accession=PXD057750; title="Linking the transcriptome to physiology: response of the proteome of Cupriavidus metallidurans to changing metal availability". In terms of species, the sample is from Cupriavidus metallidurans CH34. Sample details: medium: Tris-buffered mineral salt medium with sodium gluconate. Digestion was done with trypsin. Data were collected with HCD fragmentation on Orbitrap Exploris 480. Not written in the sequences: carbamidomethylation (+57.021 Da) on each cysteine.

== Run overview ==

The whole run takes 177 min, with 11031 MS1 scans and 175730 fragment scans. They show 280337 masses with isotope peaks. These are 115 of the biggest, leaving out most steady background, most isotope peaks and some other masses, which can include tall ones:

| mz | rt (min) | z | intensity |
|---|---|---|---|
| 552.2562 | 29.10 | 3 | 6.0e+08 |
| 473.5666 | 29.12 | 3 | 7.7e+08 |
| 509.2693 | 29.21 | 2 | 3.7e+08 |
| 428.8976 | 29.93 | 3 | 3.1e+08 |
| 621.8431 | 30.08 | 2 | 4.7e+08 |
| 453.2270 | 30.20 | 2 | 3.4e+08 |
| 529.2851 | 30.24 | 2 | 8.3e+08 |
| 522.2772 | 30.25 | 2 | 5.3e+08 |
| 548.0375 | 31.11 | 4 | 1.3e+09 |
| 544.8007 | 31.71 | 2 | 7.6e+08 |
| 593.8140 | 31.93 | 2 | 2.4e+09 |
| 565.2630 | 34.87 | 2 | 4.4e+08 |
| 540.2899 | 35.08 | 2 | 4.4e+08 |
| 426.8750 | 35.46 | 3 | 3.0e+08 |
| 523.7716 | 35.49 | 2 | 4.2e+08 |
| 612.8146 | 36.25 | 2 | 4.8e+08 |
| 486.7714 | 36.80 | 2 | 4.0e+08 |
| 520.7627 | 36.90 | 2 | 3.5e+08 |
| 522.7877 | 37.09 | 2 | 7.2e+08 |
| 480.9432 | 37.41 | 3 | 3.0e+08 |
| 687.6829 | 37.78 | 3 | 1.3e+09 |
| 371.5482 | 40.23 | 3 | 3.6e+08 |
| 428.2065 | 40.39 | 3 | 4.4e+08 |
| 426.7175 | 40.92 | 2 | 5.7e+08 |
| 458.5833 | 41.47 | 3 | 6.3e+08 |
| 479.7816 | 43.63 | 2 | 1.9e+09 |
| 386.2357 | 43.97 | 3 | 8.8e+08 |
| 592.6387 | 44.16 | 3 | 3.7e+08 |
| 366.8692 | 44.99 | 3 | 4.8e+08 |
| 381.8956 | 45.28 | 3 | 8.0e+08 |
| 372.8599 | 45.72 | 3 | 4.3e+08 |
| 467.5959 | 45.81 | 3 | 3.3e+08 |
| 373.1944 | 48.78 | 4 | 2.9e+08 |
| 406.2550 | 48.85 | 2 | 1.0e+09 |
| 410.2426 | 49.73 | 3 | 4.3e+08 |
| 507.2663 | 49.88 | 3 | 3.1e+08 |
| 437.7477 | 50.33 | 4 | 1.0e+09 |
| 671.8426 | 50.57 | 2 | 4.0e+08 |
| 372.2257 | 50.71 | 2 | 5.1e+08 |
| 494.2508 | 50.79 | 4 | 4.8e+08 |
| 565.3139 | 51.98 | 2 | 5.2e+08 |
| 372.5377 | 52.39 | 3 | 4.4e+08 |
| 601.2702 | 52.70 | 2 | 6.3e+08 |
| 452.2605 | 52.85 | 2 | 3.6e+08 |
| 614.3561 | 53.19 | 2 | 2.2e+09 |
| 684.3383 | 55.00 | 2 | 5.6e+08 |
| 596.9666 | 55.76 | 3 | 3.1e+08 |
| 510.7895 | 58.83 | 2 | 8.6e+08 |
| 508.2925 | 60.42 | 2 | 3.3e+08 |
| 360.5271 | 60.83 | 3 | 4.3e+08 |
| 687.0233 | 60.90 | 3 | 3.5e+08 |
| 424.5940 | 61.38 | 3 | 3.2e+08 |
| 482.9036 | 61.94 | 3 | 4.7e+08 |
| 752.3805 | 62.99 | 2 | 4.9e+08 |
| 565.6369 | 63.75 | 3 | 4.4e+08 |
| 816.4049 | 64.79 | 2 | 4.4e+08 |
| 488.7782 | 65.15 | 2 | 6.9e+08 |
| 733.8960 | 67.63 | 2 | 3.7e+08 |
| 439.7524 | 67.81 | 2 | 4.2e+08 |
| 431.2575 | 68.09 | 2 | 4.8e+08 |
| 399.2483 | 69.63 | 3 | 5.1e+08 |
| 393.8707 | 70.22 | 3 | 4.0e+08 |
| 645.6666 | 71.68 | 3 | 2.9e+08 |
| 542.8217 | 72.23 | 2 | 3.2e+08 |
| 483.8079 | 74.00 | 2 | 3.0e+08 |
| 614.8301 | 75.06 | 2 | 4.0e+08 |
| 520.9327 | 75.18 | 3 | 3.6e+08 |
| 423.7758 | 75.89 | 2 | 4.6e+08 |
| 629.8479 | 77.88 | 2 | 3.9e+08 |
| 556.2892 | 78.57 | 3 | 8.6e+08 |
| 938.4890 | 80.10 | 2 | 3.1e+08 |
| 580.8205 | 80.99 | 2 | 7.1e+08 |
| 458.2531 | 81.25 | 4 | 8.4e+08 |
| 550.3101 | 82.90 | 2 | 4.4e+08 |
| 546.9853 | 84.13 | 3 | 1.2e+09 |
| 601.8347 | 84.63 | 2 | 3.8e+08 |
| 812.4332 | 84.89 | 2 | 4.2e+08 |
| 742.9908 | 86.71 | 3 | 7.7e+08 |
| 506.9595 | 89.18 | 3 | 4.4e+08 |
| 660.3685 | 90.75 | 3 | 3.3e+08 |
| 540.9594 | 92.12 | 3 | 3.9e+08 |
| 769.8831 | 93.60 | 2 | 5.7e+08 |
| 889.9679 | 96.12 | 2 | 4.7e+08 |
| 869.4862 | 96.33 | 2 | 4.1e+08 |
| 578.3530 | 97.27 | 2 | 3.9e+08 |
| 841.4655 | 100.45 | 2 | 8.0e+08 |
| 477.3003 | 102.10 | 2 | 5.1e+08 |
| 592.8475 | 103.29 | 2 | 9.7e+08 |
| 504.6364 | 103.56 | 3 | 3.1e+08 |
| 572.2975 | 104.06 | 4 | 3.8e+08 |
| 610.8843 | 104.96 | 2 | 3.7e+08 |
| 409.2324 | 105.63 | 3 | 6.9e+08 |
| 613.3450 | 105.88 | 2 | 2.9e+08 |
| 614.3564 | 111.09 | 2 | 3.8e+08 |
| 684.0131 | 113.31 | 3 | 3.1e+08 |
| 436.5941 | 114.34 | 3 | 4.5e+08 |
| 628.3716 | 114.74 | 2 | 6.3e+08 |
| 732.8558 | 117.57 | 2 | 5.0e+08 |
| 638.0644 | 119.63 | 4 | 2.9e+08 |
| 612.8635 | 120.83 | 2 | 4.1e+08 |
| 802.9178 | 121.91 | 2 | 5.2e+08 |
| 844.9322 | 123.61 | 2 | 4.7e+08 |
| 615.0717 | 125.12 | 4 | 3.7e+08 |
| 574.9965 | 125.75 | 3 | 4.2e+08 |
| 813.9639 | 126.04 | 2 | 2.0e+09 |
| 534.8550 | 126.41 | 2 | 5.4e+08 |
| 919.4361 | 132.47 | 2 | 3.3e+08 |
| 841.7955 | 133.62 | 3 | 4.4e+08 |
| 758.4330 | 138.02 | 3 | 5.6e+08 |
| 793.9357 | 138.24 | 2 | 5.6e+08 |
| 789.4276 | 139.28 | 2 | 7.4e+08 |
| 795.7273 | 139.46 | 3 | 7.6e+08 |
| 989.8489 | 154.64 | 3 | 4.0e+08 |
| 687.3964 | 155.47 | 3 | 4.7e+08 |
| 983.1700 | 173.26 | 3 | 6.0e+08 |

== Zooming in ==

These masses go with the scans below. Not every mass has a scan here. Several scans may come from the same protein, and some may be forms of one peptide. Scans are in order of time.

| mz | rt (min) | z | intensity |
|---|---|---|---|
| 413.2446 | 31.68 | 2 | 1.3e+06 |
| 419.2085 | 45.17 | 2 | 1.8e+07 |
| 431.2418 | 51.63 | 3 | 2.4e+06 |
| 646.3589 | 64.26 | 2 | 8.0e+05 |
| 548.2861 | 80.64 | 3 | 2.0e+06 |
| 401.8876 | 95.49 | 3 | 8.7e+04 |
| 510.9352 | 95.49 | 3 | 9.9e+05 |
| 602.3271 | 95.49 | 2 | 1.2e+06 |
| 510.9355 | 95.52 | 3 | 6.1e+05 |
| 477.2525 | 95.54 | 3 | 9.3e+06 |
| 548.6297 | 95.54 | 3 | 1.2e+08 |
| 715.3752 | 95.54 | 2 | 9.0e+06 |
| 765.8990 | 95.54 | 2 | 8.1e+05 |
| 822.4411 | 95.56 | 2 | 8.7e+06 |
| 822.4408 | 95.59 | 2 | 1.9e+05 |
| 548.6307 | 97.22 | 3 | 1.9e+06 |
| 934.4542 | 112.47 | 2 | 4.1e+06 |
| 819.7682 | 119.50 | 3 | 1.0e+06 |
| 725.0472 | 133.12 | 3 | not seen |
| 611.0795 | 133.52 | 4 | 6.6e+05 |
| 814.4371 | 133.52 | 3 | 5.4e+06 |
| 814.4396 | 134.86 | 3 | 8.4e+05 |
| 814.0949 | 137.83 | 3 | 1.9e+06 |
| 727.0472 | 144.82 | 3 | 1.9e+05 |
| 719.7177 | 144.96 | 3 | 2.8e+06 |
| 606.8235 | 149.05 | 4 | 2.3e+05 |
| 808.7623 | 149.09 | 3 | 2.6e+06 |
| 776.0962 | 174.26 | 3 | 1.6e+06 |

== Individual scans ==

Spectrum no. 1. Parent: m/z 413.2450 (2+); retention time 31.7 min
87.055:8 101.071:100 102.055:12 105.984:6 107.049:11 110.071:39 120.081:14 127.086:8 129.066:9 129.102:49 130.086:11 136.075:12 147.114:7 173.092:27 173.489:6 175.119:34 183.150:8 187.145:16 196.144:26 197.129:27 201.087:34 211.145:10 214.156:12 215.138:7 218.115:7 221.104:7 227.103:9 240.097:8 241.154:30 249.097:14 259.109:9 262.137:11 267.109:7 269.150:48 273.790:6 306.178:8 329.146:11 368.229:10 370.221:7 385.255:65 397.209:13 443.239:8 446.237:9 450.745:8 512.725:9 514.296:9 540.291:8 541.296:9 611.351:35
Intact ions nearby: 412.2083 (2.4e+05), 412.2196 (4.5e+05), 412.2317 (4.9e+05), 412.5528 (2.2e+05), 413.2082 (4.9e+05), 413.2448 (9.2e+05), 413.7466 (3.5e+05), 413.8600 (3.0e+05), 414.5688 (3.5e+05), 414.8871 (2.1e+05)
Fragment assignments:
- immonium E, 102.055
- y1, 175.119
- a2, 187.145
- b2-H2O, 197.129
- b2, 215.138
- y5^2+, 306.178
- y3-NH3, 368.229
- y3, 385.255
- y4, 514.296
- y5, 611.351
Top candidate: ITPEPIR
Chance of being right: 60%
Also possible: other (40%)

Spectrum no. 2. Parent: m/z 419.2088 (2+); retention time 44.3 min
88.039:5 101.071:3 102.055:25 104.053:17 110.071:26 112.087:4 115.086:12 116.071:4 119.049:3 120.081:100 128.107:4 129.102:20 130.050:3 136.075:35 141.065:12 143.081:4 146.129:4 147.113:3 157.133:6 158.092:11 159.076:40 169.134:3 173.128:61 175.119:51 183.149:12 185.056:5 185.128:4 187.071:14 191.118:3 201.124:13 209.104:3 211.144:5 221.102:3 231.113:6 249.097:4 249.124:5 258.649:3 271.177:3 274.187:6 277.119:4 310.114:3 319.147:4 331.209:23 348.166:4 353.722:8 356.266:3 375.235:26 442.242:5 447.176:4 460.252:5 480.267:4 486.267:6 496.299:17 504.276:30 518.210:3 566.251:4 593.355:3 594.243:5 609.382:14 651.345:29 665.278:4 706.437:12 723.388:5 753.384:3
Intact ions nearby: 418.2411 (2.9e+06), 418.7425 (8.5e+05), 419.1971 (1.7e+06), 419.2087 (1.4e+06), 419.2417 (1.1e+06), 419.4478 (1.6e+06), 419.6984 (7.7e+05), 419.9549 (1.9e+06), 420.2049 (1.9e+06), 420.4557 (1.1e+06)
Fragment assignments:
- a1, 88.039
- immonium E, 102.055
- immonium R-NH3, 112.087
- immonium F, 120.081
- y1-NH3, 158.092
- a2, 159.076
- internal-SL-CO, 173.128
- y1, 175.119
- b2, 187.071
- internal-SL, 201.124
- internal-FE-CO, 249.124
- y2-NH3, 271.177
- internal-FE, 277.119
- y3, 375.235
- y4-H2O, 486.267
- y4, 504.276
- y5, 651.345
Top candidate: DAFESLR
Chance of being right: 85%
Also possible: other (15%)

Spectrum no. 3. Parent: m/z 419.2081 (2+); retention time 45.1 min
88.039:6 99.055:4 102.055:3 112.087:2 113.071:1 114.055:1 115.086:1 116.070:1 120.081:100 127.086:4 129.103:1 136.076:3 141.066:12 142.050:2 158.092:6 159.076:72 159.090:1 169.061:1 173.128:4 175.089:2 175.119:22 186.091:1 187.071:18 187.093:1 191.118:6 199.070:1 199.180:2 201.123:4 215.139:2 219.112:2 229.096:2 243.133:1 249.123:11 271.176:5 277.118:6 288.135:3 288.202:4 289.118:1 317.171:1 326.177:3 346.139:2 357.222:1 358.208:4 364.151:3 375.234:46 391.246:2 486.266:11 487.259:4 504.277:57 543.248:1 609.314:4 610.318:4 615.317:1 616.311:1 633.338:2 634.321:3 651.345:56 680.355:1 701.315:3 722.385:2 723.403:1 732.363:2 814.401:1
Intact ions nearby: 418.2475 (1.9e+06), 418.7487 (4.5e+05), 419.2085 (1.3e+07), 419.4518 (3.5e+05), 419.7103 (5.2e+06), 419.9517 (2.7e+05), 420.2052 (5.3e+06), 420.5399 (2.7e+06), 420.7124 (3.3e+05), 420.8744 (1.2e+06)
Same precursor as scan 2. Recurring here: that scan's b2, y1, y3, y4 and y5.
Fragment assignments:
- a1, 88.039
- immonium E, 102.055
- immonium R-NH3, 112.087
- immonium F, 120.081
- y1-NH3, 158.092
- a2, 159.076
- b2-H2O, 169.061
- internal-SL-CO, 173.128
- y1, 175.119
- b2, 187.071
- internal-AF-CO, 191.118
- internal-SL, 201.123
- internal-AF, 219.112
- internal-FE-CO, 249.123
- y2-NH3, 271.176
- internal-FE, 277.118
- y2, 288.202
- y5-H2O^2+, 317.171
- y5^2+, 326.177
- internal-FES-H2O, 346.139
- y3-H2O, 357.222
- y3-NH3, 358.208
- internal-FES, 364.151
- y3, 375.234
- y4-H2O, 486.266
- y4, 504.277
- y5-H2O, 633.338
- y5-NH3, 634.321
- y5, 651.345
- y6, 722.385
Top candidate: DAFESLR
Chance of being right: 99%

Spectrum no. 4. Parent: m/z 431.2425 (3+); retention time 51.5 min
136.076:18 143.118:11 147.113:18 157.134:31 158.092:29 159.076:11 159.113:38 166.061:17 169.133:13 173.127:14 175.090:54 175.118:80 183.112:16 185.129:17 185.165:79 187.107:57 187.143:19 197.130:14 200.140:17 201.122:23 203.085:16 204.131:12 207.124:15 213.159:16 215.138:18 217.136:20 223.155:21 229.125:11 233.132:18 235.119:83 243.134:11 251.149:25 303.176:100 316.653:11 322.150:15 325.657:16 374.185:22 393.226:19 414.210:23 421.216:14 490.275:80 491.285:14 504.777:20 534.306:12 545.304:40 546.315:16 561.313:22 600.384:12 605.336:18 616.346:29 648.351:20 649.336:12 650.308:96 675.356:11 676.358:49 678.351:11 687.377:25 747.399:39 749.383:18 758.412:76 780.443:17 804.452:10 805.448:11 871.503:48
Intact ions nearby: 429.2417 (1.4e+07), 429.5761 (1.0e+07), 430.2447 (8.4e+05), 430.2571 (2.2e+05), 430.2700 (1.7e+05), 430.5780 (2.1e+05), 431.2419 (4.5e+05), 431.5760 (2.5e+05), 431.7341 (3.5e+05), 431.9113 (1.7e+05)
Fragment assignments:
- y1-NH3, 158.092
- a2, 159.113
- y1, 175.118
- b2, 187.107
- y2-NH3, 229.125
- y3, 303.176
- internal-SPH, 322.150
- a4, 393.226
- y4-H2O, 414.210
- b4, 421.216
- internal-PHLAA, 490.275
- y10^2+, 504.777
- b5, 534.306
- y5, 545.304
- internal-PHLAAA, 561.313
- b6, 605.336
- y6, 616.346
- y7, 687.377
- y8, 758.412
- y9, 871.503
Top candidate: VSPHLAAALEGAR
Chance of being right: 99%

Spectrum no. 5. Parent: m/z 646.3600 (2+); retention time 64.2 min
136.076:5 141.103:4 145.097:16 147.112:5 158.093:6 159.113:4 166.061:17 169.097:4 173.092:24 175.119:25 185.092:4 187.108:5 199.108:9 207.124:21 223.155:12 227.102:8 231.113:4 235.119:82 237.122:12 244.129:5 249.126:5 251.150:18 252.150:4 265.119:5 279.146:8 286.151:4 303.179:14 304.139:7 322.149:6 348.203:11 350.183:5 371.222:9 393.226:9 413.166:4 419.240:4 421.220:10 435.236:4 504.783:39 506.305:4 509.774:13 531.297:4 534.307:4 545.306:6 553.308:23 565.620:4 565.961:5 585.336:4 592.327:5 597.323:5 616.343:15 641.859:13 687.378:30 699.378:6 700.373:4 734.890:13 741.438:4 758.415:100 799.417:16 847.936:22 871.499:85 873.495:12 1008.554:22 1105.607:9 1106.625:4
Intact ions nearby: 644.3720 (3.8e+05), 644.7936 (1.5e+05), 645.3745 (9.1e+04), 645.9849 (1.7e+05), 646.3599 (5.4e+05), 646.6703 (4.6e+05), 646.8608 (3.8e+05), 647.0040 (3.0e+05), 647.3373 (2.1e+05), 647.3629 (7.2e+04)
Same neutral mass as scan 4, in a different charge state, but 13 min later. Recurring here: that scan's y1, y3, y5, y6, y7, y8, y9 and y10^2+.
Fragment assignments:
- y1-NH3, 158.093
- a2, 159.113
- b2-H2O, 169.097
- y1, 175.119
- internal-SP, 185.092
- b2, 187.108
- internal-PH-CO, 207.124
- internal-HL-CO, 223.155
- internal-PH, 235.119
- internal-HL, 251.150
- y3-NH3, 286.151
- y3, 303.179
- internal-SPH-H2O, 304.139
- internal-SPH, 322.149
- internal-PHL, 348.203
- a4, 393.226
- internal-PHLA, 419.240
- b4, 421.220
- internal-SPHL, 435.236
- y10^2+, 504.783
- a5, 506.305
- b5, 534.307
- y5, 545.306
- y11^2+, 553.308
- y6, 616.343
- y7, 687.378
- y8, 758.415
- y9, 871.499
- y10, 1008.554
- y11, 1105.607
Top candidate: VSPHLAAALEGAR
Chance of being right: 99%

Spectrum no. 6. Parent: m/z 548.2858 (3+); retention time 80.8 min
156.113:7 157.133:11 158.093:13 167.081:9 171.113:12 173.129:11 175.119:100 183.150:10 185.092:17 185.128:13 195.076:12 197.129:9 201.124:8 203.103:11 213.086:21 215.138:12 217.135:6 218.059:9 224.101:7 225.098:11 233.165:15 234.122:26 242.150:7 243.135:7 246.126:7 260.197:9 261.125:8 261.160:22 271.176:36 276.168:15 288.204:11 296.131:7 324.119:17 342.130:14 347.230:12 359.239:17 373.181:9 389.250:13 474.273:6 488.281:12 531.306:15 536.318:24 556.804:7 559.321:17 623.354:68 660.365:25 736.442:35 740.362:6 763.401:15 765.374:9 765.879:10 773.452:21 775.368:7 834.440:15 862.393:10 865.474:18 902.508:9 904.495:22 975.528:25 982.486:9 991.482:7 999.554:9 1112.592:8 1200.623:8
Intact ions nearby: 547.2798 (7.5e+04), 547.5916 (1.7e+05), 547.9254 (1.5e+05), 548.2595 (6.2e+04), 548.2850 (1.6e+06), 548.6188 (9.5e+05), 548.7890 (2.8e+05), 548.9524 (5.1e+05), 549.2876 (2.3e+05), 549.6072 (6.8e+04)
Fragment assignments:
- y1-NH3, 158.093
- b2, 171.113
- y1, 175.119
- y2-NH3, 271.176
- y2, 288.204
- y3, 359.239
- y4, 488.281
- y10^2+, 556.804
- y5, 559.321
- y6, 660.365
- y14^2+, 765.374
- y14^2+ isotope, 765.879
- y7, 773.452
- y8, 904.495
- y9, 975.528
- y10, 1112.592
Top candidate: LGCLSHAMLTAEAIR
Chance of being right: 99%
Likely co-fragmented peptide: ETELSFLTR [z=2] - y2 276.168, y3 389.250, y4 536.318, y5 623.354, y7 865.474

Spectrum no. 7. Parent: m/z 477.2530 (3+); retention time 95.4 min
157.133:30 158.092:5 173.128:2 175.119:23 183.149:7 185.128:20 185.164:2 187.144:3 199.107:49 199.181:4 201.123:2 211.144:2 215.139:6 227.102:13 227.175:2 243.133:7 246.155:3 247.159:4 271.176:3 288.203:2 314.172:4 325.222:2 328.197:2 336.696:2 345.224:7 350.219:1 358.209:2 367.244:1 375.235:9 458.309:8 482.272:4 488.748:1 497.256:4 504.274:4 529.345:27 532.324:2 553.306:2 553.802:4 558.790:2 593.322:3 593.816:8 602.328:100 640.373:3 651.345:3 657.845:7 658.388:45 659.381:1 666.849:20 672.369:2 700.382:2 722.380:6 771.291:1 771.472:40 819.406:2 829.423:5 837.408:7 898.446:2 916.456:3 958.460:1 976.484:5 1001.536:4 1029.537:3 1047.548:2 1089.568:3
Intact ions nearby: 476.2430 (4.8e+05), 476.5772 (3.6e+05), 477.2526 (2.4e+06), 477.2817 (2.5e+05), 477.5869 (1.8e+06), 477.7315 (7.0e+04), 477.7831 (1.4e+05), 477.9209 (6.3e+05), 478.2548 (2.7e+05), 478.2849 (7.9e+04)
Against scan 2, this peptide measures about 592.33 Da heavier. Shared peaks include scan 2's y1, y3, y4 and y5.
Fragment assignments:
- y1-NH3, 158.092
- internal-SL-CO, 173.128
- y1, 175.119
- internal-PI-CO, 183.149
- a2, 199.107
- internal-SL, 201.123
- internal-PI, 211.144
- b2, 227.102
- y2-NH3, 271.176
- y2, 288.203
- y3-NH3, 358.209
- internal-PIR, 367.244
- y3, 375.235
- internal-PIRD, 482.272
- y8-NH3^2+, 488.748
- y8^2+, 497.256
- y4, 504.274
- internal-PIRDA, 553.306
- y9^2+, 553.802
- y10-H2O^2+, 593.322
- y10-NH3^2+, 593.816
- y10^2+, 602.328
- y5, 651.345
- y11-H2O^2+, 657.845
- y11^2+, 666.849
- y6, 722.380
- y7-H2O, 819.406
- y7, 837.408
- y8-NH3, 976.484
- y9-NH3, 1089.568
Top candidate: PEPIRDAFESLR
Chance of being right: 99%

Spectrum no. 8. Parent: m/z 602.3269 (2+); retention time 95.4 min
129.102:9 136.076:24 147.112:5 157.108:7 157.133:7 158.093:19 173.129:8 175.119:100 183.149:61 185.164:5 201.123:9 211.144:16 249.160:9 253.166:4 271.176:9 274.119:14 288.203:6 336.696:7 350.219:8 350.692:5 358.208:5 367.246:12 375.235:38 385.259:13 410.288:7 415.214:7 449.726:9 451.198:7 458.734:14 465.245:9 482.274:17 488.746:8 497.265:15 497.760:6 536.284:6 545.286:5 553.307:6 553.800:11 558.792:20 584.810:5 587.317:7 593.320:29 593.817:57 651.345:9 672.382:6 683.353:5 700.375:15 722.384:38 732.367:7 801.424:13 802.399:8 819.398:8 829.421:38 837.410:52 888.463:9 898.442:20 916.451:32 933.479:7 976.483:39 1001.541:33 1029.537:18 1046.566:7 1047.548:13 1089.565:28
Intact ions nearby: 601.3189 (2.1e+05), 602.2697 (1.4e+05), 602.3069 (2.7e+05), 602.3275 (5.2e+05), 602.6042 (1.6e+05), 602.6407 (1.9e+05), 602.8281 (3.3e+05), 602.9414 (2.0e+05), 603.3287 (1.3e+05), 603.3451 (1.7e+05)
Relative to scan 7, the neutral mass is about 226.10 Da lighter. Recurring here: that scan's y1, y2, y3, y5, y6, y7, y8^2+ and y9^2+.
Fragment assignments:
- y1-H2O, 157.108
- y1-NH3, 158.093
- internal-SL-CO, 173.129
- y1, 175.119
- a2, 183.149
- internal-SL, 201.123
- b2, 211.144
- y2-NH3, 271.176
- y2, 288.203
- b3-NH3, 350.219
- b6^2+, 350.692
- y3-NH3, 358.208
- b3, 367.246
- y3, 375.235
- b7^2+, 415.214
- b8-H2O^2+, 449.726
- b8^2+, 458.734
- b4-NH3, 465.245
- b4, 482.274
- y8-NH3^2+, 488.746
- y8^2+, 497.265
- b5-NH3, 536.284
- y9-NH3^2+, 545.286
- b5, 553.307
- y9^2+, 553.800
- parent-H2O^2+, 593.320
- parent-NH3^2+, 593.817
- y5, 651.345
- a6, 672.382
- b6-NH3, 683.353
- b6, 700.375
- y6, 722.384
- a7, 801.424
- y7-H2O, 819.398
- b7, 829.421
- y7, 837.410
- a8, 888.463
- b8-H2O, 898.442
- b8, 916.451
- y8-NH3, 976.483
- a9, 1001.541
- b9, 1029.537
- y9-NH3, 1089.565
Top candidate: PIRDAFESLR
Chance of being right: 99%

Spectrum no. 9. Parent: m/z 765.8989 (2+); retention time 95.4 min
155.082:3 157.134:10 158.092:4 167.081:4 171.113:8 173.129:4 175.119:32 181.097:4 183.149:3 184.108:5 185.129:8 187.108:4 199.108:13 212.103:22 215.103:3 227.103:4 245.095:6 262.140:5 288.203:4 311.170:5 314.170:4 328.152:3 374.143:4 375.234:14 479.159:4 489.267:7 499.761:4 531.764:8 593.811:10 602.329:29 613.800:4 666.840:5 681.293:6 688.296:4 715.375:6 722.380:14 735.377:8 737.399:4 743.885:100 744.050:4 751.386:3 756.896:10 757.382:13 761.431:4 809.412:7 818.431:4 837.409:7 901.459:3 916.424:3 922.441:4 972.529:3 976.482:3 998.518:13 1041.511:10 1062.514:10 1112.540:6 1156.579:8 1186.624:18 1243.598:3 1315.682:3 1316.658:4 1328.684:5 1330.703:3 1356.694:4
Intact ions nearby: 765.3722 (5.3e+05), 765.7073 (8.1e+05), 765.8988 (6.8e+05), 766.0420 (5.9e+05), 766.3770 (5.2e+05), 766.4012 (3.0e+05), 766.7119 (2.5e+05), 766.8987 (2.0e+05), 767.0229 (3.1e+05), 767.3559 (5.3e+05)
Compared with scan 7, the neutral mass is about 101.05 Da heavier. The two peak together, so the shorter may have broken off the longer in the ion source. Recurring here: scan 7's y1, y2, y3, y6, y7, y10^2+ and y11^2+. Shifted by that mass: that scan's b2 to 328.152 (b3 here).
Fragment assignments:
- y1-NH3, 158.092
- a2, 171.113
- y1, 175.119
- b2-H2O, 181.097
- b2, 199.108
- internal-PE, 227.103
- y2, 288.203
- b3, 328.152
- y3, 375.234
- y10-NH3^2+, 593.811
- y10^2+, 602.329
- y11^2+, 666.840
- y12^2+, 715.375
- y6, 722.380
- parent-H2O^2+, 756.896
- parent-NH3^2+, 757.382
- b7, 809.412
- y7, 837.409
- y8-NH3, 976.482
- b10, 1156.579
- y10-NH3, 1186.624
- b11, 1243.598
- y11-NH3, 1315.682
- a12, 1328.684
- b12, 1356.694
Top candidate: TPEPIRDAFESLR
Chance of being right: 99%

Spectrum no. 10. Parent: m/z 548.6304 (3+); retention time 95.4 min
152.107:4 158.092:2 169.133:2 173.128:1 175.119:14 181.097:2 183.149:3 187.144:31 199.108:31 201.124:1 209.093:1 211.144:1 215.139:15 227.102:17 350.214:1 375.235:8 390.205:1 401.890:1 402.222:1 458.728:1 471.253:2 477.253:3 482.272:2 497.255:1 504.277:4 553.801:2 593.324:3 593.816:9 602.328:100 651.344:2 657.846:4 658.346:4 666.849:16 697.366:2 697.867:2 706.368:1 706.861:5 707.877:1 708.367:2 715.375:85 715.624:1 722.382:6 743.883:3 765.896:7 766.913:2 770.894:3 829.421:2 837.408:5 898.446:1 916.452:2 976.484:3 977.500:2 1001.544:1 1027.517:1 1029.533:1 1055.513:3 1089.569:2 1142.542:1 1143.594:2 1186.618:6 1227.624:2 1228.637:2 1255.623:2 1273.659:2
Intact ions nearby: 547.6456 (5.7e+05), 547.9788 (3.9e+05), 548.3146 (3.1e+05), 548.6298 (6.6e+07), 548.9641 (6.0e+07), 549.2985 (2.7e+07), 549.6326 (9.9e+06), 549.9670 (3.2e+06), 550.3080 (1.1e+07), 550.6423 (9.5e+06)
Relative to scan 9, this peptide measures about 113.09 Da heavier. The two peak together, so the shorter may have broken off the longer in the ion source. The peaks in common include that scan's y1, y3, y6, y7, y10^2+, y11^2+ and y12^2+.
Fragment assignments:
- y1-NH3, 158.092
- internal-SL-CO, 173.128
- y1, 175.119
- internal-TP-H2O, 181.097
- internal-PI-CO, 183.149
- a2, 187.144
- internal-TP, 199.108
- internal-SL, 201.124
- internal-PE-H2O, 209.093
- internal-PI, 211.144
- b2, 215.139
- internal-PE, 227.102
- y3, 375.235
- y12^3+, 477.253
- internal-PIRD, 482.272
- y8^2+, 497.255
- y4, 504.277
- y9^2+, 553.801
- y10-H2O^2+, 593.324
- y10-NH3^2+, 593.816
- y10^2+, 602.328
- y5, 651.344
- y11-H2O^2+, 657.846
- y11-H2O^2+ isotope, 658.346
- y11^2+, 666.849
- y12-H2O^2+, 706.368
- y12-NH3^2+, 706.861
- internal-PEPIRD, 708.367
- y12^2+, 715.375
- y6, 722.382
- y13^2+, 765.896
- y7, 837.408
- y8-NH3, 976.484
- y9-NH3, 1089.569
- y10-NH3, 1186.618
Top candidate: ITPEPIRDAFESLR
Chance of being right: 99%

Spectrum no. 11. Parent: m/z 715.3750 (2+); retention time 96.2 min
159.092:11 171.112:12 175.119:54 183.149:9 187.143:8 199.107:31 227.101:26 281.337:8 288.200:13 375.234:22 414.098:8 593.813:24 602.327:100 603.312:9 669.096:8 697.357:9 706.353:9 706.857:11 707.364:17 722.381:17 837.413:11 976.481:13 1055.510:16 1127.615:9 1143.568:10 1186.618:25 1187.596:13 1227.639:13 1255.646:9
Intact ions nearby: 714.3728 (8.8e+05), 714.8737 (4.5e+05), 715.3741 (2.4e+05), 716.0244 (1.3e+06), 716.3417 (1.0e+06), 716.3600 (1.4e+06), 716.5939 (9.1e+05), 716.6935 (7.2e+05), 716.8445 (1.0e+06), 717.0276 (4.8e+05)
Same neutral mass as scan 7, in a different charge state. The peaks in common include that scan's b2, y1, y2, y3, y6, y7 and y10^2+.
Fragment assignments:
- y1, 175.119
- a2, 199.107
- b2, 227.101
- y2, 288.200
- y3, 375.234
- y10-NH3^2+, 593.813
- y10^2+, 602.327
- parent-NH3^2+, 706.857
- parent-NH3^2+ isotope, 707.364
- y6, 722.381
- y7, 837.413
- y8-NH3, 976.481
- b9, 1055.510
- y10-NH3, 1186.618
- a11, 1227.639
- b11, 1255.646
Top candidate: PEPIRDAFESLR
Chance of being right: 99%

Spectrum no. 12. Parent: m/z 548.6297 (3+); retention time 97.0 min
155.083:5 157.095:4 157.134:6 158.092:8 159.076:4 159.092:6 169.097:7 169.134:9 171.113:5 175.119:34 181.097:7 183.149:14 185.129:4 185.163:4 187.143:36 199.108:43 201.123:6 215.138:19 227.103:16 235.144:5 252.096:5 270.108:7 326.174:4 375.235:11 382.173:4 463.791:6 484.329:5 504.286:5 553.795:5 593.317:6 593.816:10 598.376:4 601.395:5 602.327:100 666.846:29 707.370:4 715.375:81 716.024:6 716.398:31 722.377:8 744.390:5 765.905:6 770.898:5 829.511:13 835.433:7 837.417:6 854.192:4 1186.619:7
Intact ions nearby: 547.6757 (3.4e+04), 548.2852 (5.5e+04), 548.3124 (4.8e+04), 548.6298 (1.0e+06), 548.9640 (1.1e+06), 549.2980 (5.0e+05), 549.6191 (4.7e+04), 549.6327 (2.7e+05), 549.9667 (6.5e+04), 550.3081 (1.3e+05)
The same precursor as scan 10, but 2 min later. The peaks in common include scan 10's y4, y6, y7, y9^2+, y10^2+, y11^2+, y12^2+ and y13^2+.
Fragment assignments:
- y1-NH3, 158.092
- internal-TP-CO, 171.113
- y1, 175.119
- internal-TP-H2O, 181.097
- a2, 187.143
- internal-TP, 199.108
- internal-SL, 201.123
- b2, 215.138
- internal-PE, 227.103
- y5^2+, 326.174
- y3, 375.235
- y4, 504.286
- y9^2+, 553.795
- y10-H2O^2+, 593.317
- y10-NH3^2+, 593.816
- y10^2+, 602.327
- y11^2+, 666.846
- y12^2+, 715.375
- y6, 722.377
- y13^2+, 765.905
- y7, 837.417
- y10-NH3, 1186.619
Top candidate: ITPEPIRDAFESLR
Chance of being right: 99%

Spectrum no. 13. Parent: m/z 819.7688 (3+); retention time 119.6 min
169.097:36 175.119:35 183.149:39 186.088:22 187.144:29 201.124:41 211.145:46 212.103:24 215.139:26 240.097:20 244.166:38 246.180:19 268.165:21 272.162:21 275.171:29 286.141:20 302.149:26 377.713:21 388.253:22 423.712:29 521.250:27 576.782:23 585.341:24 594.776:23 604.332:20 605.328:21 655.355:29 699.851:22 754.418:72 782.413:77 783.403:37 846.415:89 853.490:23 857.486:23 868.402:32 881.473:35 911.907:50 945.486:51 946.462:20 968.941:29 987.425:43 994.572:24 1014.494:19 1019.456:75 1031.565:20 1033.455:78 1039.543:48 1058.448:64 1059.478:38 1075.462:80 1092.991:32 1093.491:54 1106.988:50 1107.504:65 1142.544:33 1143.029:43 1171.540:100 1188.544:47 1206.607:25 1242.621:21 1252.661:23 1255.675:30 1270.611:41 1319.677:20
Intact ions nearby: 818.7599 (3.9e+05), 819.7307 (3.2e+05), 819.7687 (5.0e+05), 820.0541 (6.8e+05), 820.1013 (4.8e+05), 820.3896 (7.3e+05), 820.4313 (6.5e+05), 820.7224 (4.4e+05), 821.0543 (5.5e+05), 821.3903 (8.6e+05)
Fragment assignments:
- y1, 175.119
- b7^2+, 377.713
- y8^2+, 423.712
- y5, 521.250
- b6, 655.355
- b7, 754.418
- y8-CH4SO, 782.413
- y8, 846.415
- b8, 853.490
- y9, 945.486
- y10-CH4SO, 994.572
- b10, 1039.543
- b13, 1252.661
- y13-CH4SO, 1255.675
- y13, 1319.677
Top candidate: QRAEAVVVEGVGGFIVPLDM(+15.99)GAAR
Chance of being right: 90%

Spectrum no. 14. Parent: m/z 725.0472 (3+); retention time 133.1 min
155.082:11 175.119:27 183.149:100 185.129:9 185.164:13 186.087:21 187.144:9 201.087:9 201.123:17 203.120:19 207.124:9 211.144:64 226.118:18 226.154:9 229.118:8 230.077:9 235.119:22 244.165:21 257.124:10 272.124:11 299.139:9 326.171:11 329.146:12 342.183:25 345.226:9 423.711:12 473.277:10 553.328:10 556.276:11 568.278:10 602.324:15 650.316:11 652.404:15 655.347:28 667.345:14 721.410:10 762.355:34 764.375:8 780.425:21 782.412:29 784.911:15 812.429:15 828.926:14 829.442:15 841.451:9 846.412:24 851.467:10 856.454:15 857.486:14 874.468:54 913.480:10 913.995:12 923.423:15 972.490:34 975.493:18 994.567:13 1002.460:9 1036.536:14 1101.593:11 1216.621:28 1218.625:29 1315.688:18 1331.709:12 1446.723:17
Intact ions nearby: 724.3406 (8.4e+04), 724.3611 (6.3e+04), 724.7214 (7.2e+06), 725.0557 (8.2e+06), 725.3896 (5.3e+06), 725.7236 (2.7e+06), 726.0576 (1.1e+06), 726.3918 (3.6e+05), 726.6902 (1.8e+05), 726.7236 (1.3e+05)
Relative to scan 13, this peptide measures about 284.16 Da lighter. Recurring here: scan 13's y1, y8 and y8^2+.
Fragment assignments:
- y1, 175.119
- b2, 201.087
- b3, 272.124
- y8^2+, 423.711
- y8-CH4SO, 782.412
- y8, 846.412
- y10-CH4SO, 994.567
Top candidate: AEAVVVEGVGGFIVPLDM(+15.99)GAAR
Chance of being right: 60%
Also possible: other (40%)
Likely co-fragmented peptide: KPEVVVCYLATAPHIFVPICEQLGR [z=4] - b2 226.154, y3 345.226, y5 602.324, b6 652.404, y6 762.355, b7 812.429, y8 972.490, b8 975.493, y10 1218.625, b12 1331.709

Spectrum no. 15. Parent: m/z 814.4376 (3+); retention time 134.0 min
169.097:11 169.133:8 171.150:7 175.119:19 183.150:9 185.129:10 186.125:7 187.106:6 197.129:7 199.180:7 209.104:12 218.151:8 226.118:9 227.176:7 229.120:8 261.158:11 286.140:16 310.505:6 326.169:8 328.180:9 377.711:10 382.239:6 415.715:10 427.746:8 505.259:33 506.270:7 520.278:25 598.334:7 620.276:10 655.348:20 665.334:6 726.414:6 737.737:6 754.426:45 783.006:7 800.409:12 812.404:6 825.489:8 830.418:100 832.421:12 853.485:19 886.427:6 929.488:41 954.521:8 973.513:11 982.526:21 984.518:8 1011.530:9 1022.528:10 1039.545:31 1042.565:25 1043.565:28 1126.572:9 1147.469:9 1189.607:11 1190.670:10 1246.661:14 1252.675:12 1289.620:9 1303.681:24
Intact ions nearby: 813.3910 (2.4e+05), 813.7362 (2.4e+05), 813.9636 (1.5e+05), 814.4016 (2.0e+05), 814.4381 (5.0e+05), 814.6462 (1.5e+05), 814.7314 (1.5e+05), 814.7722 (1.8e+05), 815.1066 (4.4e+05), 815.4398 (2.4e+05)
Relative to scan 13, the neutral mass is about 15.99 Da lighter. The peaks in common include that scan's b6, b7, b7^2+, b8, b10, b13 and y1. Shifted by that mass, divided by the ion's charge: scan 13's y5 to 505.259, y8 to 830.418, y8^2+ to 415.715, y9 to 929.488, y13 to 1303.681.
Fragment assignments:
- internal-VP-CO, 169.133
- y1, 175.119
- internal-VP, 197.129
- internal-VE, 229.120
- internal-FI, 261.158
- internal-VEG, 286.140
- internal-PLD, 326.169
- b6^2+, 328.180
- b7^2+, 377.711
- y8^2+, 415.715
- y5, 505.259
- b10^2+, 520.278
- b12^2+, 598.334
- y6, 620.276
- b6, 655.348
- b7, 754.426
- y8-H2O, 812.404
- a8, 825.489
- y8, 830.418
- b8, 853.485
- y9, 929.488
- b9, 982.526
- b10-NH3, 1022.528
- b10, 1039.545
- y10, 1042.565
- y21^2+, 1043.565
- y12, 1246.661
- b13, 1252.675
- y13, 1303.681
Top candidate: QRAEAVVVEGVGGFIVPLDMGAAR
Chance of being right: 98%

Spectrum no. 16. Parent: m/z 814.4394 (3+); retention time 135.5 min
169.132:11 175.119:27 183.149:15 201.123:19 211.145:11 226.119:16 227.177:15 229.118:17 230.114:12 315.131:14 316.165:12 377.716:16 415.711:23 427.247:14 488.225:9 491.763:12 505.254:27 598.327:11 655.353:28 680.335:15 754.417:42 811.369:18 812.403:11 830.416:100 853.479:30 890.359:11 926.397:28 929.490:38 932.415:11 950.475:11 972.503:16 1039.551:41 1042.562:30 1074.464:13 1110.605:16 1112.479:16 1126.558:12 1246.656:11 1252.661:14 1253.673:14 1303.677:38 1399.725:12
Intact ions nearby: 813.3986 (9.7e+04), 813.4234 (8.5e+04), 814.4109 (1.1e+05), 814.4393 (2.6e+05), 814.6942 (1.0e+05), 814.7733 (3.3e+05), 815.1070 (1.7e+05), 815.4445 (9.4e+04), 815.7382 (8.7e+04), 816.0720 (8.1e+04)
Same precursor as scan 15, but 2 min later. Shared peaks include that scan's y1, y5, y8, y8^2+, y9, y10, y12 and y13.
Fragment assignments:
- y1, 175.119
- internal-PL-CO, 183.149
- internal-VE-CO, 201.123
- internal-PL, 211.145
- internal-VE, 229.118
- b7^2+, 377.716
- y8^2+, 415.711
- b8^2+, 427.247
- y5-NH3, 488.225
- b9^2+, 491.763
- y5, 505.254
- b12^2+, 598.327
- b6, 655.353
- b7, 754.417
- y8-H2O, 812.403
- y8, 830.416
- b8, 853.479
- y9, 929.490
- b10, 1039.551
- y10, 1042.562
- y12, 1246.656
- b13, 1252.661
- b13 isotope, 1253.673
- y13, 1303.677
- b14, 1399.725
Top candidate: QRAEAVVVEGVGGFIVPLDMGAAR
Chance of being right: 98%

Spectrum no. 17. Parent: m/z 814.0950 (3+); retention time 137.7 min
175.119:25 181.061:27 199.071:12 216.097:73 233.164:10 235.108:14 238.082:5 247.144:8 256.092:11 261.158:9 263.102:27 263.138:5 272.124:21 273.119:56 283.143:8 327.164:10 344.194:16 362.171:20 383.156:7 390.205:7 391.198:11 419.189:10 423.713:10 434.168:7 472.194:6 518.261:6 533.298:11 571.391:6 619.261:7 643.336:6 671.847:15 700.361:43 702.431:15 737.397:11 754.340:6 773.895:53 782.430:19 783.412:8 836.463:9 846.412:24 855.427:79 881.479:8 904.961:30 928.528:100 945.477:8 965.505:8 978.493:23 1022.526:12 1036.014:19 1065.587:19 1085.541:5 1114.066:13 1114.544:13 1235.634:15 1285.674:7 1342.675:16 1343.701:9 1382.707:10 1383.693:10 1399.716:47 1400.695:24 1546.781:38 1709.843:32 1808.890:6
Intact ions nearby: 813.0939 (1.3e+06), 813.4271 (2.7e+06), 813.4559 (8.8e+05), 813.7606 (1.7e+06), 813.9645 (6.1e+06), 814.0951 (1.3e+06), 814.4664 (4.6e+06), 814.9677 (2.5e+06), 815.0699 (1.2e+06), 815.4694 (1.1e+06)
Against scan 13, this peptide measures about 17.02 Da lighter. The peaks in common include scan 13's y1, y8, y8^2+ and y9. Shifted by that mass: that scan's b7 to 737.397, b8 to 836.463, b10 to 1022.526, b13 to 1235.634.
Fragment assignments:
- y1, 175.119
- y8^2+, 423.713
- b7, 737.397
- b8, 836.463
- y8, 846.412
- y9-CH4SO, 881.479
- y9, 945.477
- b9, 965.505
- b10, 1022.526
- b13, 1235.634
- b14, 1382.707
Top candidate: (-17.03)-QRAEAVVVEGVGGFIVPLDM(+15.99)GAAR
Chance of being right: 90%

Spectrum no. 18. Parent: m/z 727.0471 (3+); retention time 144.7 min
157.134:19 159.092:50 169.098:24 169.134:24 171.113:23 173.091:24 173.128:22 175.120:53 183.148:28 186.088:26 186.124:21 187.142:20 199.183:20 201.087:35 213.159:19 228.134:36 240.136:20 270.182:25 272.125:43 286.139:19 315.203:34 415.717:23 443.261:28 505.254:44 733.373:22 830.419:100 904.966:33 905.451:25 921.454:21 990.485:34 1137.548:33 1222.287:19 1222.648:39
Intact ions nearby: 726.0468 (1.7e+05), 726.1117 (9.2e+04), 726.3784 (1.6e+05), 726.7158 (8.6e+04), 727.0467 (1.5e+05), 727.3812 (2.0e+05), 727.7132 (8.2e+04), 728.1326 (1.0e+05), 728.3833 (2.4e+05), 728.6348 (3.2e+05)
Fragment assignments:
- internal-AV, 171.113
- a2, 173.091
- y1, 175.120
- b2, 201.087
- internal-IV, 213.159
- internal-AVV, 270.182
- b3, 272.125
- y8^2+, 415.717
- y5, 505.254
- y7, 733.373
- y8, 830.419
- y18^2+, 904.966
- b11, 990.485
- b12, 1137.548
Top candidate: AEAVVVEGVGGFIVPLDMGAAR with a sodium ion in place of a proton (+21.982 Da); the site is not settled
Chance of being right: 40%
Also possible: other (60%)

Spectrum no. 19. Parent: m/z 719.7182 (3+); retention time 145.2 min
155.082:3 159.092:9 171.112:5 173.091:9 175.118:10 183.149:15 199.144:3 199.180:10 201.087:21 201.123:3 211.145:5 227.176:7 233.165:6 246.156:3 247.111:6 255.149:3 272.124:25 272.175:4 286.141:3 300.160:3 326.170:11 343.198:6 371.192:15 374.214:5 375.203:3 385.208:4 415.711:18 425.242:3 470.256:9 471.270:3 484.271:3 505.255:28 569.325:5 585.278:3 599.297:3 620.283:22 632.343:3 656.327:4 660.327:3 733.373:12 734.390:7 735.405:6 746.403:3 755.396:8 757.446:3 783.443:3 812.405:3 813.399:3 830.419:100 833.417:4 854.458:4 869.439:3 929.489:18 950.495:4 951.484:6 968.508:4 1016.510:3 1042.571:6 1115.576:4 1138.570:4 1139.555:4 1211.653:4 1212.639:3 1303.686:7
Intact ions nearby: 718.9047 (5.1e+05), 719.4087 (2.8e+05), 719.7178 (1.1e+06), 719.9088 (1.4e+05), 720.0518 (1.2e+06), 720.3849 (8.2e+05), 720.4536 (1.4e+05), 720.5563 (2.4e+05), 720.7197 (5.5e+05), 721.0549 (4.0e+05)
Relative to scan 15, this peptide measures about 284.16 Da lighter. Shared peaks include that scan's y1, y5, y6, y8, y8^2+, y9, y10 and y13. Shifted by that mass: scan 15's b6 to 371.192 (b4 here), b7 to 470.256 (b5 here), b8 to 569.325 (b6 here), b10 to 755.396 (b8 here), b13 to 968.508 (b11 here).
Fragment assignments:
- internal-AV, 171.112
- a2, 173.091
- y1, 175.118
- internal-PL-CO, 183.149
- internal-VV, 199.144
- b2, 201.087
- internal-PL, 211.145
- y2, 246.156
- b3, 272.124
- internal-VEG, 286.141
- internal-PLD, 326.170
- a4, 343.198
- b4, 371.192
- y4, 374.214
- internal-GGFI, 375.203
- internal-VVEG, 385.208
- y8^2+, 415.711
- internal-VPLD, 425.242
- b5, 470.256
- y5, 505.255
- b6, 569.325
- y6, 620.283
- y7, 733.373
- b8, 755.396
- y8-H2O, 812.405
- y8-NH3, 813.399
- y8, 830.419
- b9, 854.458
- y9, 929.489
- b11-H2O, 950.495
- b11, 968.508
- y10, 1042.571
- b12, 1115.576
- y13, 1303.686
Top candidate: AEAVVVEGVGGFIVPLDMGAAR
Chance of being right: 99%

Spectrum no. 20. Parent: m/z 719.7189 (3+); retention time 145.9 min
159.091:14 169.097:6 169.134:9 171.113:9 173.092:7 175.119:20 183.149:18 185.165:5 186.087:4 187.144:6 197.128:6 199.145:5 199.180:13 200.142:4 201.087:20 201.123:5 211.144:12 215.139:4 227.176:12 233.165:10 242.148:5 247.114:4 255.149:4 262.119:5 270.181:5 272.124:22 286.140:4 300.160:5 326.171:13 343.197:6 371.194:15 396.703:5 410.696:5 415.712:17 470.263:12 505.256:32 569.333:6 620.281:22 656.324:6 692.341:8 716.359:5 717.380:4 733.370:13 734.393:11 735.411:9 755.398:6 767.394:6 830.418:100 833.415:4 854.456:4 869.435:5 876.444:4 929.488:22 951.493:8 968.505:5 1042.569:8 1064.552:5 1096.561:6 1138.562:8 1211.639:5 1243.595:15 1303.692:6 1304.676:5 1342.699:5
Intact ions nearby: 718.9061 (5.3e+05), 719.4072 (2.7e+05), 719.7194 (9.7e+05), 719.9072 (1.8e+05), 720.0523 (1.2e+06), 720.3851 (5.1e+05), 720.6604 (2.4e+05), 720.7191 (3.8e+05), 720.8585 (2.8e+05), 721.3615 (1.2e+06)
The same precursor as scan 19. The peaks in common include that scan's y5, y6, y7, y8, y8^2+, y9, y10 and y13.
Fragment assignments:
- internal-VP-CO, 169.134
- internal-AV, 171.113
- a2, 173.092
- y1, 175.119
- internal-PL-CO, 183.149
- internal-VP, 197.128
- internal-VV, 199.145
- b2, 201.087
- internal-PL, 211.144
- internal-GGF, 262.119
- internal-AVV, 270.181
- b3, 272.124
- internal-VEG, 286.140
- internal-PLD, 326.171
- a4, 343.197
- b4, 371.194
- y8^2+, 415.712
- b5, 470.263
- y5, 505.256
- b6, 569.333
- y6, 620.281
- y7, 733.370
- b8, 755.398
- y8, 830.418
- b9, 854.456
- y9, 929.488
- b11, 968.505
- y10, 1042.569
- y13, 1303.692
Top candidate: AEAVVVEGVGGFIVPLDMGAAR
Chance of being right: 99%

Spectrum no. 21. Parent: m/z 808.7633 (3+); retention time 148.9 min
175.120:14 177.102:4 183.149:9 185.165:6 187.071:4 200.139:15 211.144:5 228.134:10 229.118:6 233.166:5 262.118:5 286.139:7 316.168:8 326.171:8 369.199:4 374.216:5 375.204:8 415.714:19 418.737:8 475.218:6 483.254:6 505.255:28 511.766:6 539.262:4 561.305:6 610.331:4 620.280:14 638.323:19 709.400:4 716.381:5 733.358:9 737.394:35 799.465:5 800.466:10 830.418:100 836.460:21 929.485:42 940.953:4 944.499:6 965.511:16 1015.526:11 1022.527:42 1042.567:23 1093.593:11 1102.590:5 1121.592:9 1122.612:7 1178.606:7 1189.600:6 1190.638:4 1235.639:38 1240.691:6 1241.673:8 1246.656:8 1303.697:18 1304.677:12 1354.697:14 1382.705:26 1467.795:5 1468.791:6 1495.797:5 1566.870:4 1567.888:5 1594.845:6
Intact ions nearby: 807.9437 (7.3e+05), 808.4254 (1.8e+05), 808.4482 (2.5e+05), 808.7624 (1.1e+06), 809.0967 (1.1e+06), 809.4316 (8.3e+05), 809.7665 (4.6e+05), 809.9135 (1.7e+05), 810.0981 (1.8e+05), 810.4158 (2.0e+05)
Compared with scan 17, this peptide measures about 16.00 Da lighter. Shared peaks include scan 17's b7, b8, b9, b10, b13, b14 and y1. Moved by the same mass, divided by the ion's charge: that scan's y8 to 830.418, y8^2+ to 415.714, y9 to 929.485.
Fragment assignments:
- y1, 175.120
- internal-PL-CO, 183.149
- internal-EG, 187.071
- internal-PL, 211.144
- internal-VE, 229.118
- internal-GGF, 262.118
- internal-VEG, 286.139
- internal-PLD, 326.171
- b7^2+, 369.199
- y4, 374.216
- internal-GGFI, 375.204
- y8^2+, 415.714
- b8^2+, 418.737
- b9^2+, 483.254
- y5, 505.255
- b10^2+, 511.766
- b5, 539.262
- b11^2+, 561.305
- a6, 610.331
- y6, 620.280
- b6, 638.323
- a7, 709.400
- y7, 733.358
- b7, 737.394
- y8, 830.418
- b8, 836.460
- y9, 929.485
- b9, 965.511
- b10, 1022.527
- y10, 1042.567
- a11, 1093.593
- b11, 1121.592
- b12, 1178.606
- b13, 1235.639
- y12, 1246.656
- y13, 1303.697
- b14, 1382.705
- a15, 1467.795
- a15 isotope, 1468.791
- b15, 1495.797
- a16, 1566.870
- b16, 1594.845
Top candidate: (-17.03)-QRAEAVVVEGVGGFIVPLDMGAAR
Chance of being right: 99%

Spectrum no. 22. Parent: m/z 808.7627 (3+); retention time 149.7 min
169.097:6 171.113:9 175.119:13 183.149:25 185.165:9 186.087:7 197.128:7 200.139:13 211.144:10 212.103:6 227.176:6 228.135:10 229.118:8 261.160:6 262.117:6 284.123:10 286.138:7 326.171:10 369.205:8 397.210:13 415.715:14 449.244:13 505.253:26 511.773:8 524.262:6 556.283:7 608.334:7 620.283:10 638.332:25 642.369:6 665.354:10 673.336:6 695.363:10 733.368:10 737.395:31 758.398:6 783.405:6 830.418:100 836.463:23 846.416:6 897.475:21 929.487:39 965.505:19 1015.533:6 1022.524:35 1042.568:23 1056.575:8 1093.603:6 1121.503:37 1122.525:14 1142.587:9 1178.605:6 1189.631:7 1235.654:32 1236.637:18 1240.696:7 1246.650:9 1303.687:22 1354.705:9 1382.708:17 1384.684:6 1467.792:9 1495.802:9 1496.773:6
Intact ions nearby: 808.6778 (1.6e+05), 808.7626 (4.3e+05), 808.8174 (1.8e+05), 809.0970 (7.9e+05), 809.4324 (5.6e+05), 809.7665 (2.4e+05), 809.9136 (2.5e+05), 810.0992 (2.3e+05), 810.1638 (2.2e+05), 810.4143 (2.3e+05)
The same precursor as scan 21. Shared peaks include that scan's y6, y7, y8, y8^2+, y9, y10, y12 and y13.
Fragment assignments:
- internal-AV, 171.113
- y1, 175.119
- internal-PL-CO, 183.149
- internal-VP, 197.128
- internal-PL, 211.144
- internal-VE, 229.118
- internal-FI, 261.160
- internal-GGF, 262.117
- internal-VEG, 286.138
- internal-PLD, 326.171
- b7^2+, 369.205
- y8^2+, 415.715
- y5, 505.253
- b10^2+, 511.773
- y6, 620.283
- b6, 638.332
- y7, 733.368
- b7, 737.395
- y8, 830.418
- b8, 836.463
- y9, 929.487
- b9, 965.505
- b10, 1022.524
- y10, 1042.568
- b12, 1178.605
- y11, 1189.631
- b13, 1235.654
- y12, 1246.650
- y13, 1303.687
- a14, 1354.705
- b14, 1382.708
- a15, 1467.792
- b15, 1495.802
Top candidate: (-17.03)-QRAEAVVVEGVGGFIVPLDMGAAR
Chance of being right: 99%

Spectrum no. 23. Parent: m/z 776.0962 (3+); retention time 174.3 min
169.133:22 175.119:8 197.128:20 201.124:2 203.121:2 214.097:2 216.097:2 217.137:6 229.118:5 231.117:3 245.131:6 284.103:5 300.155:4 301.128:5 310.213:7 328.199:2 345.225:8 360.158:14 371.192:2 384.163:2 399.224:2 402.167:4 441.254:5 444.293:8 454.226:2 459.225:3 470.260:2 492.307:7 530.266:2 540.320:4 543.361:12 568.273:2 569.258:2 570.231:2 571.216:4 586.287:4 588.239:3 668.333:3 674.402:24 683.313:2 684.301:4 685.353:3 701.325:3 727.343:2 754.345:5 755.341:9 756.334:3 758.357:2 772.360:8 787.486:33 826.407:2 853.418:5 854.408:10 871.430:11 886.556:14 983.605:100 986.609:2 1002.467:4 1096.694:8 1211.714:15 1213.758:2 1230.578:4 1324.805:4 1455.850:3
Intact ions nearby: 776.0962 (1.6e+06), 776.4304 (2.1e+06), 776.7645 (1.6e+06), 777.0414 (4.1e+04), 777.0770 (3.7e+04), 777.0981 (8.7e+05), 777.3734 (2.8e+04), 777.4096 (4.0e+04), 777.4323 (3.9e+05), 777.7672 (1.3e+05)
Fragment assignments:
- internal-PV-CO, 169.133
- y1, 175.119
- internal-PV, 197.128
- internal-DL-CO, 201.124
- internal-VM-CO, 203.121
- internal-NT, 216.097
- internal-ML-CO, 217.137
- internal-DL, 229.118
- internal-VM, 231.117
- internal-ML, 245.131
- b2-NH3, 284.103
- internal-ADL, 300.155
- b2, 301.128
- internal-LPV, 310.213
- y3-NH3, 328.199
- y3, 345.225
- internal-MLD, 360.158
- internal-ADLA, 371.192
- b3-H2O, 384.163
- internal-DLAV, 399.224
- internal-PVIM, 441.254
- y4, 444.293
- internal-VMLD, 459.225
- y9^2+, 492.307
- internal-PVIMV, 540.320
- y5, 543.361
- b5-H2O, 570.231
- b5-NH3, 571.216
- b5, 588.239
- y6, 674.402
- b6-H2O, 683.313
- b6-NH3, 684.301
- b6, 701.325
- b7-H2O, 754.345
- b7-NH3, 755.341
- b7, 772.360
- y7, 787.486
- b8-H2O, 853.418
- b8-NH3, 854.408
- b8, 871.430
- y8, 886.556
- y9, 983.605
- b9, 1002.467
- y10, 1096.694
- y11, 1211.714
- b11, 1230.578
- y12, 1324.805
- y13, 1455.850
Top candidate: WNTADLAVMLDLPVIMVVGIR
Chance of being right: 99%

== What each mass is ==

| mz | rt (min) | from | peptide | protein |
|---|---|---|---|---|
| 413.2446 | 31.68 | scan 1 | ITPEPIR (uncertain) | bioD, if the peptide is right |
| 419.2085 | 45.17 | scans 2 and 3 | DAFESLR | bioD |
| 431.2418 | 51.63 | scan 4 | VSPHLAAALEGAR | bioD |
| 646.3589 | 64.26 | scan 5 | VSPHLAAALEGAR | bioD |
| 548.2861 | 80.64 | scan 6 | LGCLSHAMLTAEAIR | bioD |
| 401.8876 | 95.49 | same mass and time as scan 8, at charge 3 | PIRDAFESLR | bioD |
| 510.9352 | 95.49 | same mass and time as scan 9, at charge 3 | TPEPIRDAFESLR | bioD |
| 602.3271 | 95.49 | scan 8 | PIRDAFESLR | bioD |
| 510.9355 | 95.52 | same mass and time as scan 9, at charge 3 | TPEPIRDAFESLR | bioD |
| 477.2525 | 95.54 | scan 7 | PEPIRDAFESLR | bioD |
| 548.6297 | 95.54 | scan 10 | ITPEPIRDAFESLR | bioD |
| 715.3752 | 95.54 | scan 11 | PEPIRDAFESLR | bioD |
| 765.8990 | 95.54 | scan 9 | TPEPIRDAFESLR | bioD |
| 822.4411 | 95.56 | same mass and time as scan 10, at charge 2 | ITPEPIRDAFESLR | bioD |
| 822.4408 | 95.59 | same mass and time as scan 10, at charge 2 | ITPEPIRDAFESLR | bioD |
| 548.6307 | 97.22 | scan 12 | ITPEPIRDAFESLR | bioD |
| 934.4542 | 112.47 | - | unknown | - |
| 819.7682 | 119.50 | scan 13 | QRAEAVVVEGVGGFIVPLDM(+15.99)GAAR | bioD |
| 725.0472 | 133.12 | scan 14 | AEAVVVEGVGGFIVPLDM(+15.99)GAAR (uncertain) | bioD, if the peptide is right |
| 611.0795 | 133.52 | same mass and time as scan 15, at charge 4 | QRAEAVVVEGVGGFIVPLDMGAAR | bioD |
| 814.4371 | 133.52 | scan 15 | QRAEAVVVEGVGGFIVPLDMGAAR | bioD |
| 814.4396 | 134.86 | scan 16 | QRAEAVVVEGVGGFIVPLDMGAAR | bioD |
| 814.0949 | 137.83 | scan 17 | (-17.03)-QRAEAVVVEGVGGFIVPLDM(+15.99)GAAR | bioD |
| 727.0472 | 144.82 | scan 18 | AEAVVVEGVGGFIVPLDMGAAR and a sodium ion in place of a proton (+21.982 Da), position not fixed by the fragments (only a guess) | bioD, if the peptide is right |
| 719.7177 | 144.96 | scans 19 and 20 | AEAVVVEGVGGFIVPLDMGAAR | bioD |
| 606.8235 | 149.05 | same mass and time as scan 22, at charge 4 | (-17.03)-QRAEAVVVEGVGGFIVPLDMGAAR | bioD |
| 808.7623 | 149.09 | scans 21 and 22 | (-17.03)-QRAEAVVVEGVGGFIVPLDMGAAR | bioD |
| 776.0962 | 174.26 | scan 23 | WNTADLAVMLDLPVIMVVGIR | bioD |

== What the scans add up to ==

- Scans 2, 3, 4, 5, 6, 7, 8, 9, 10, 11, 12, 13, 15, 16, 17, 19, 20, 21, 22 and 23: 10 peptides of ATP-dependent dethiobiotin synthetase BioD (bioD, Q1LS74). These scans cover residues 89-175 of its 254 residues. Scans 1, 14 and 18 may belong here too.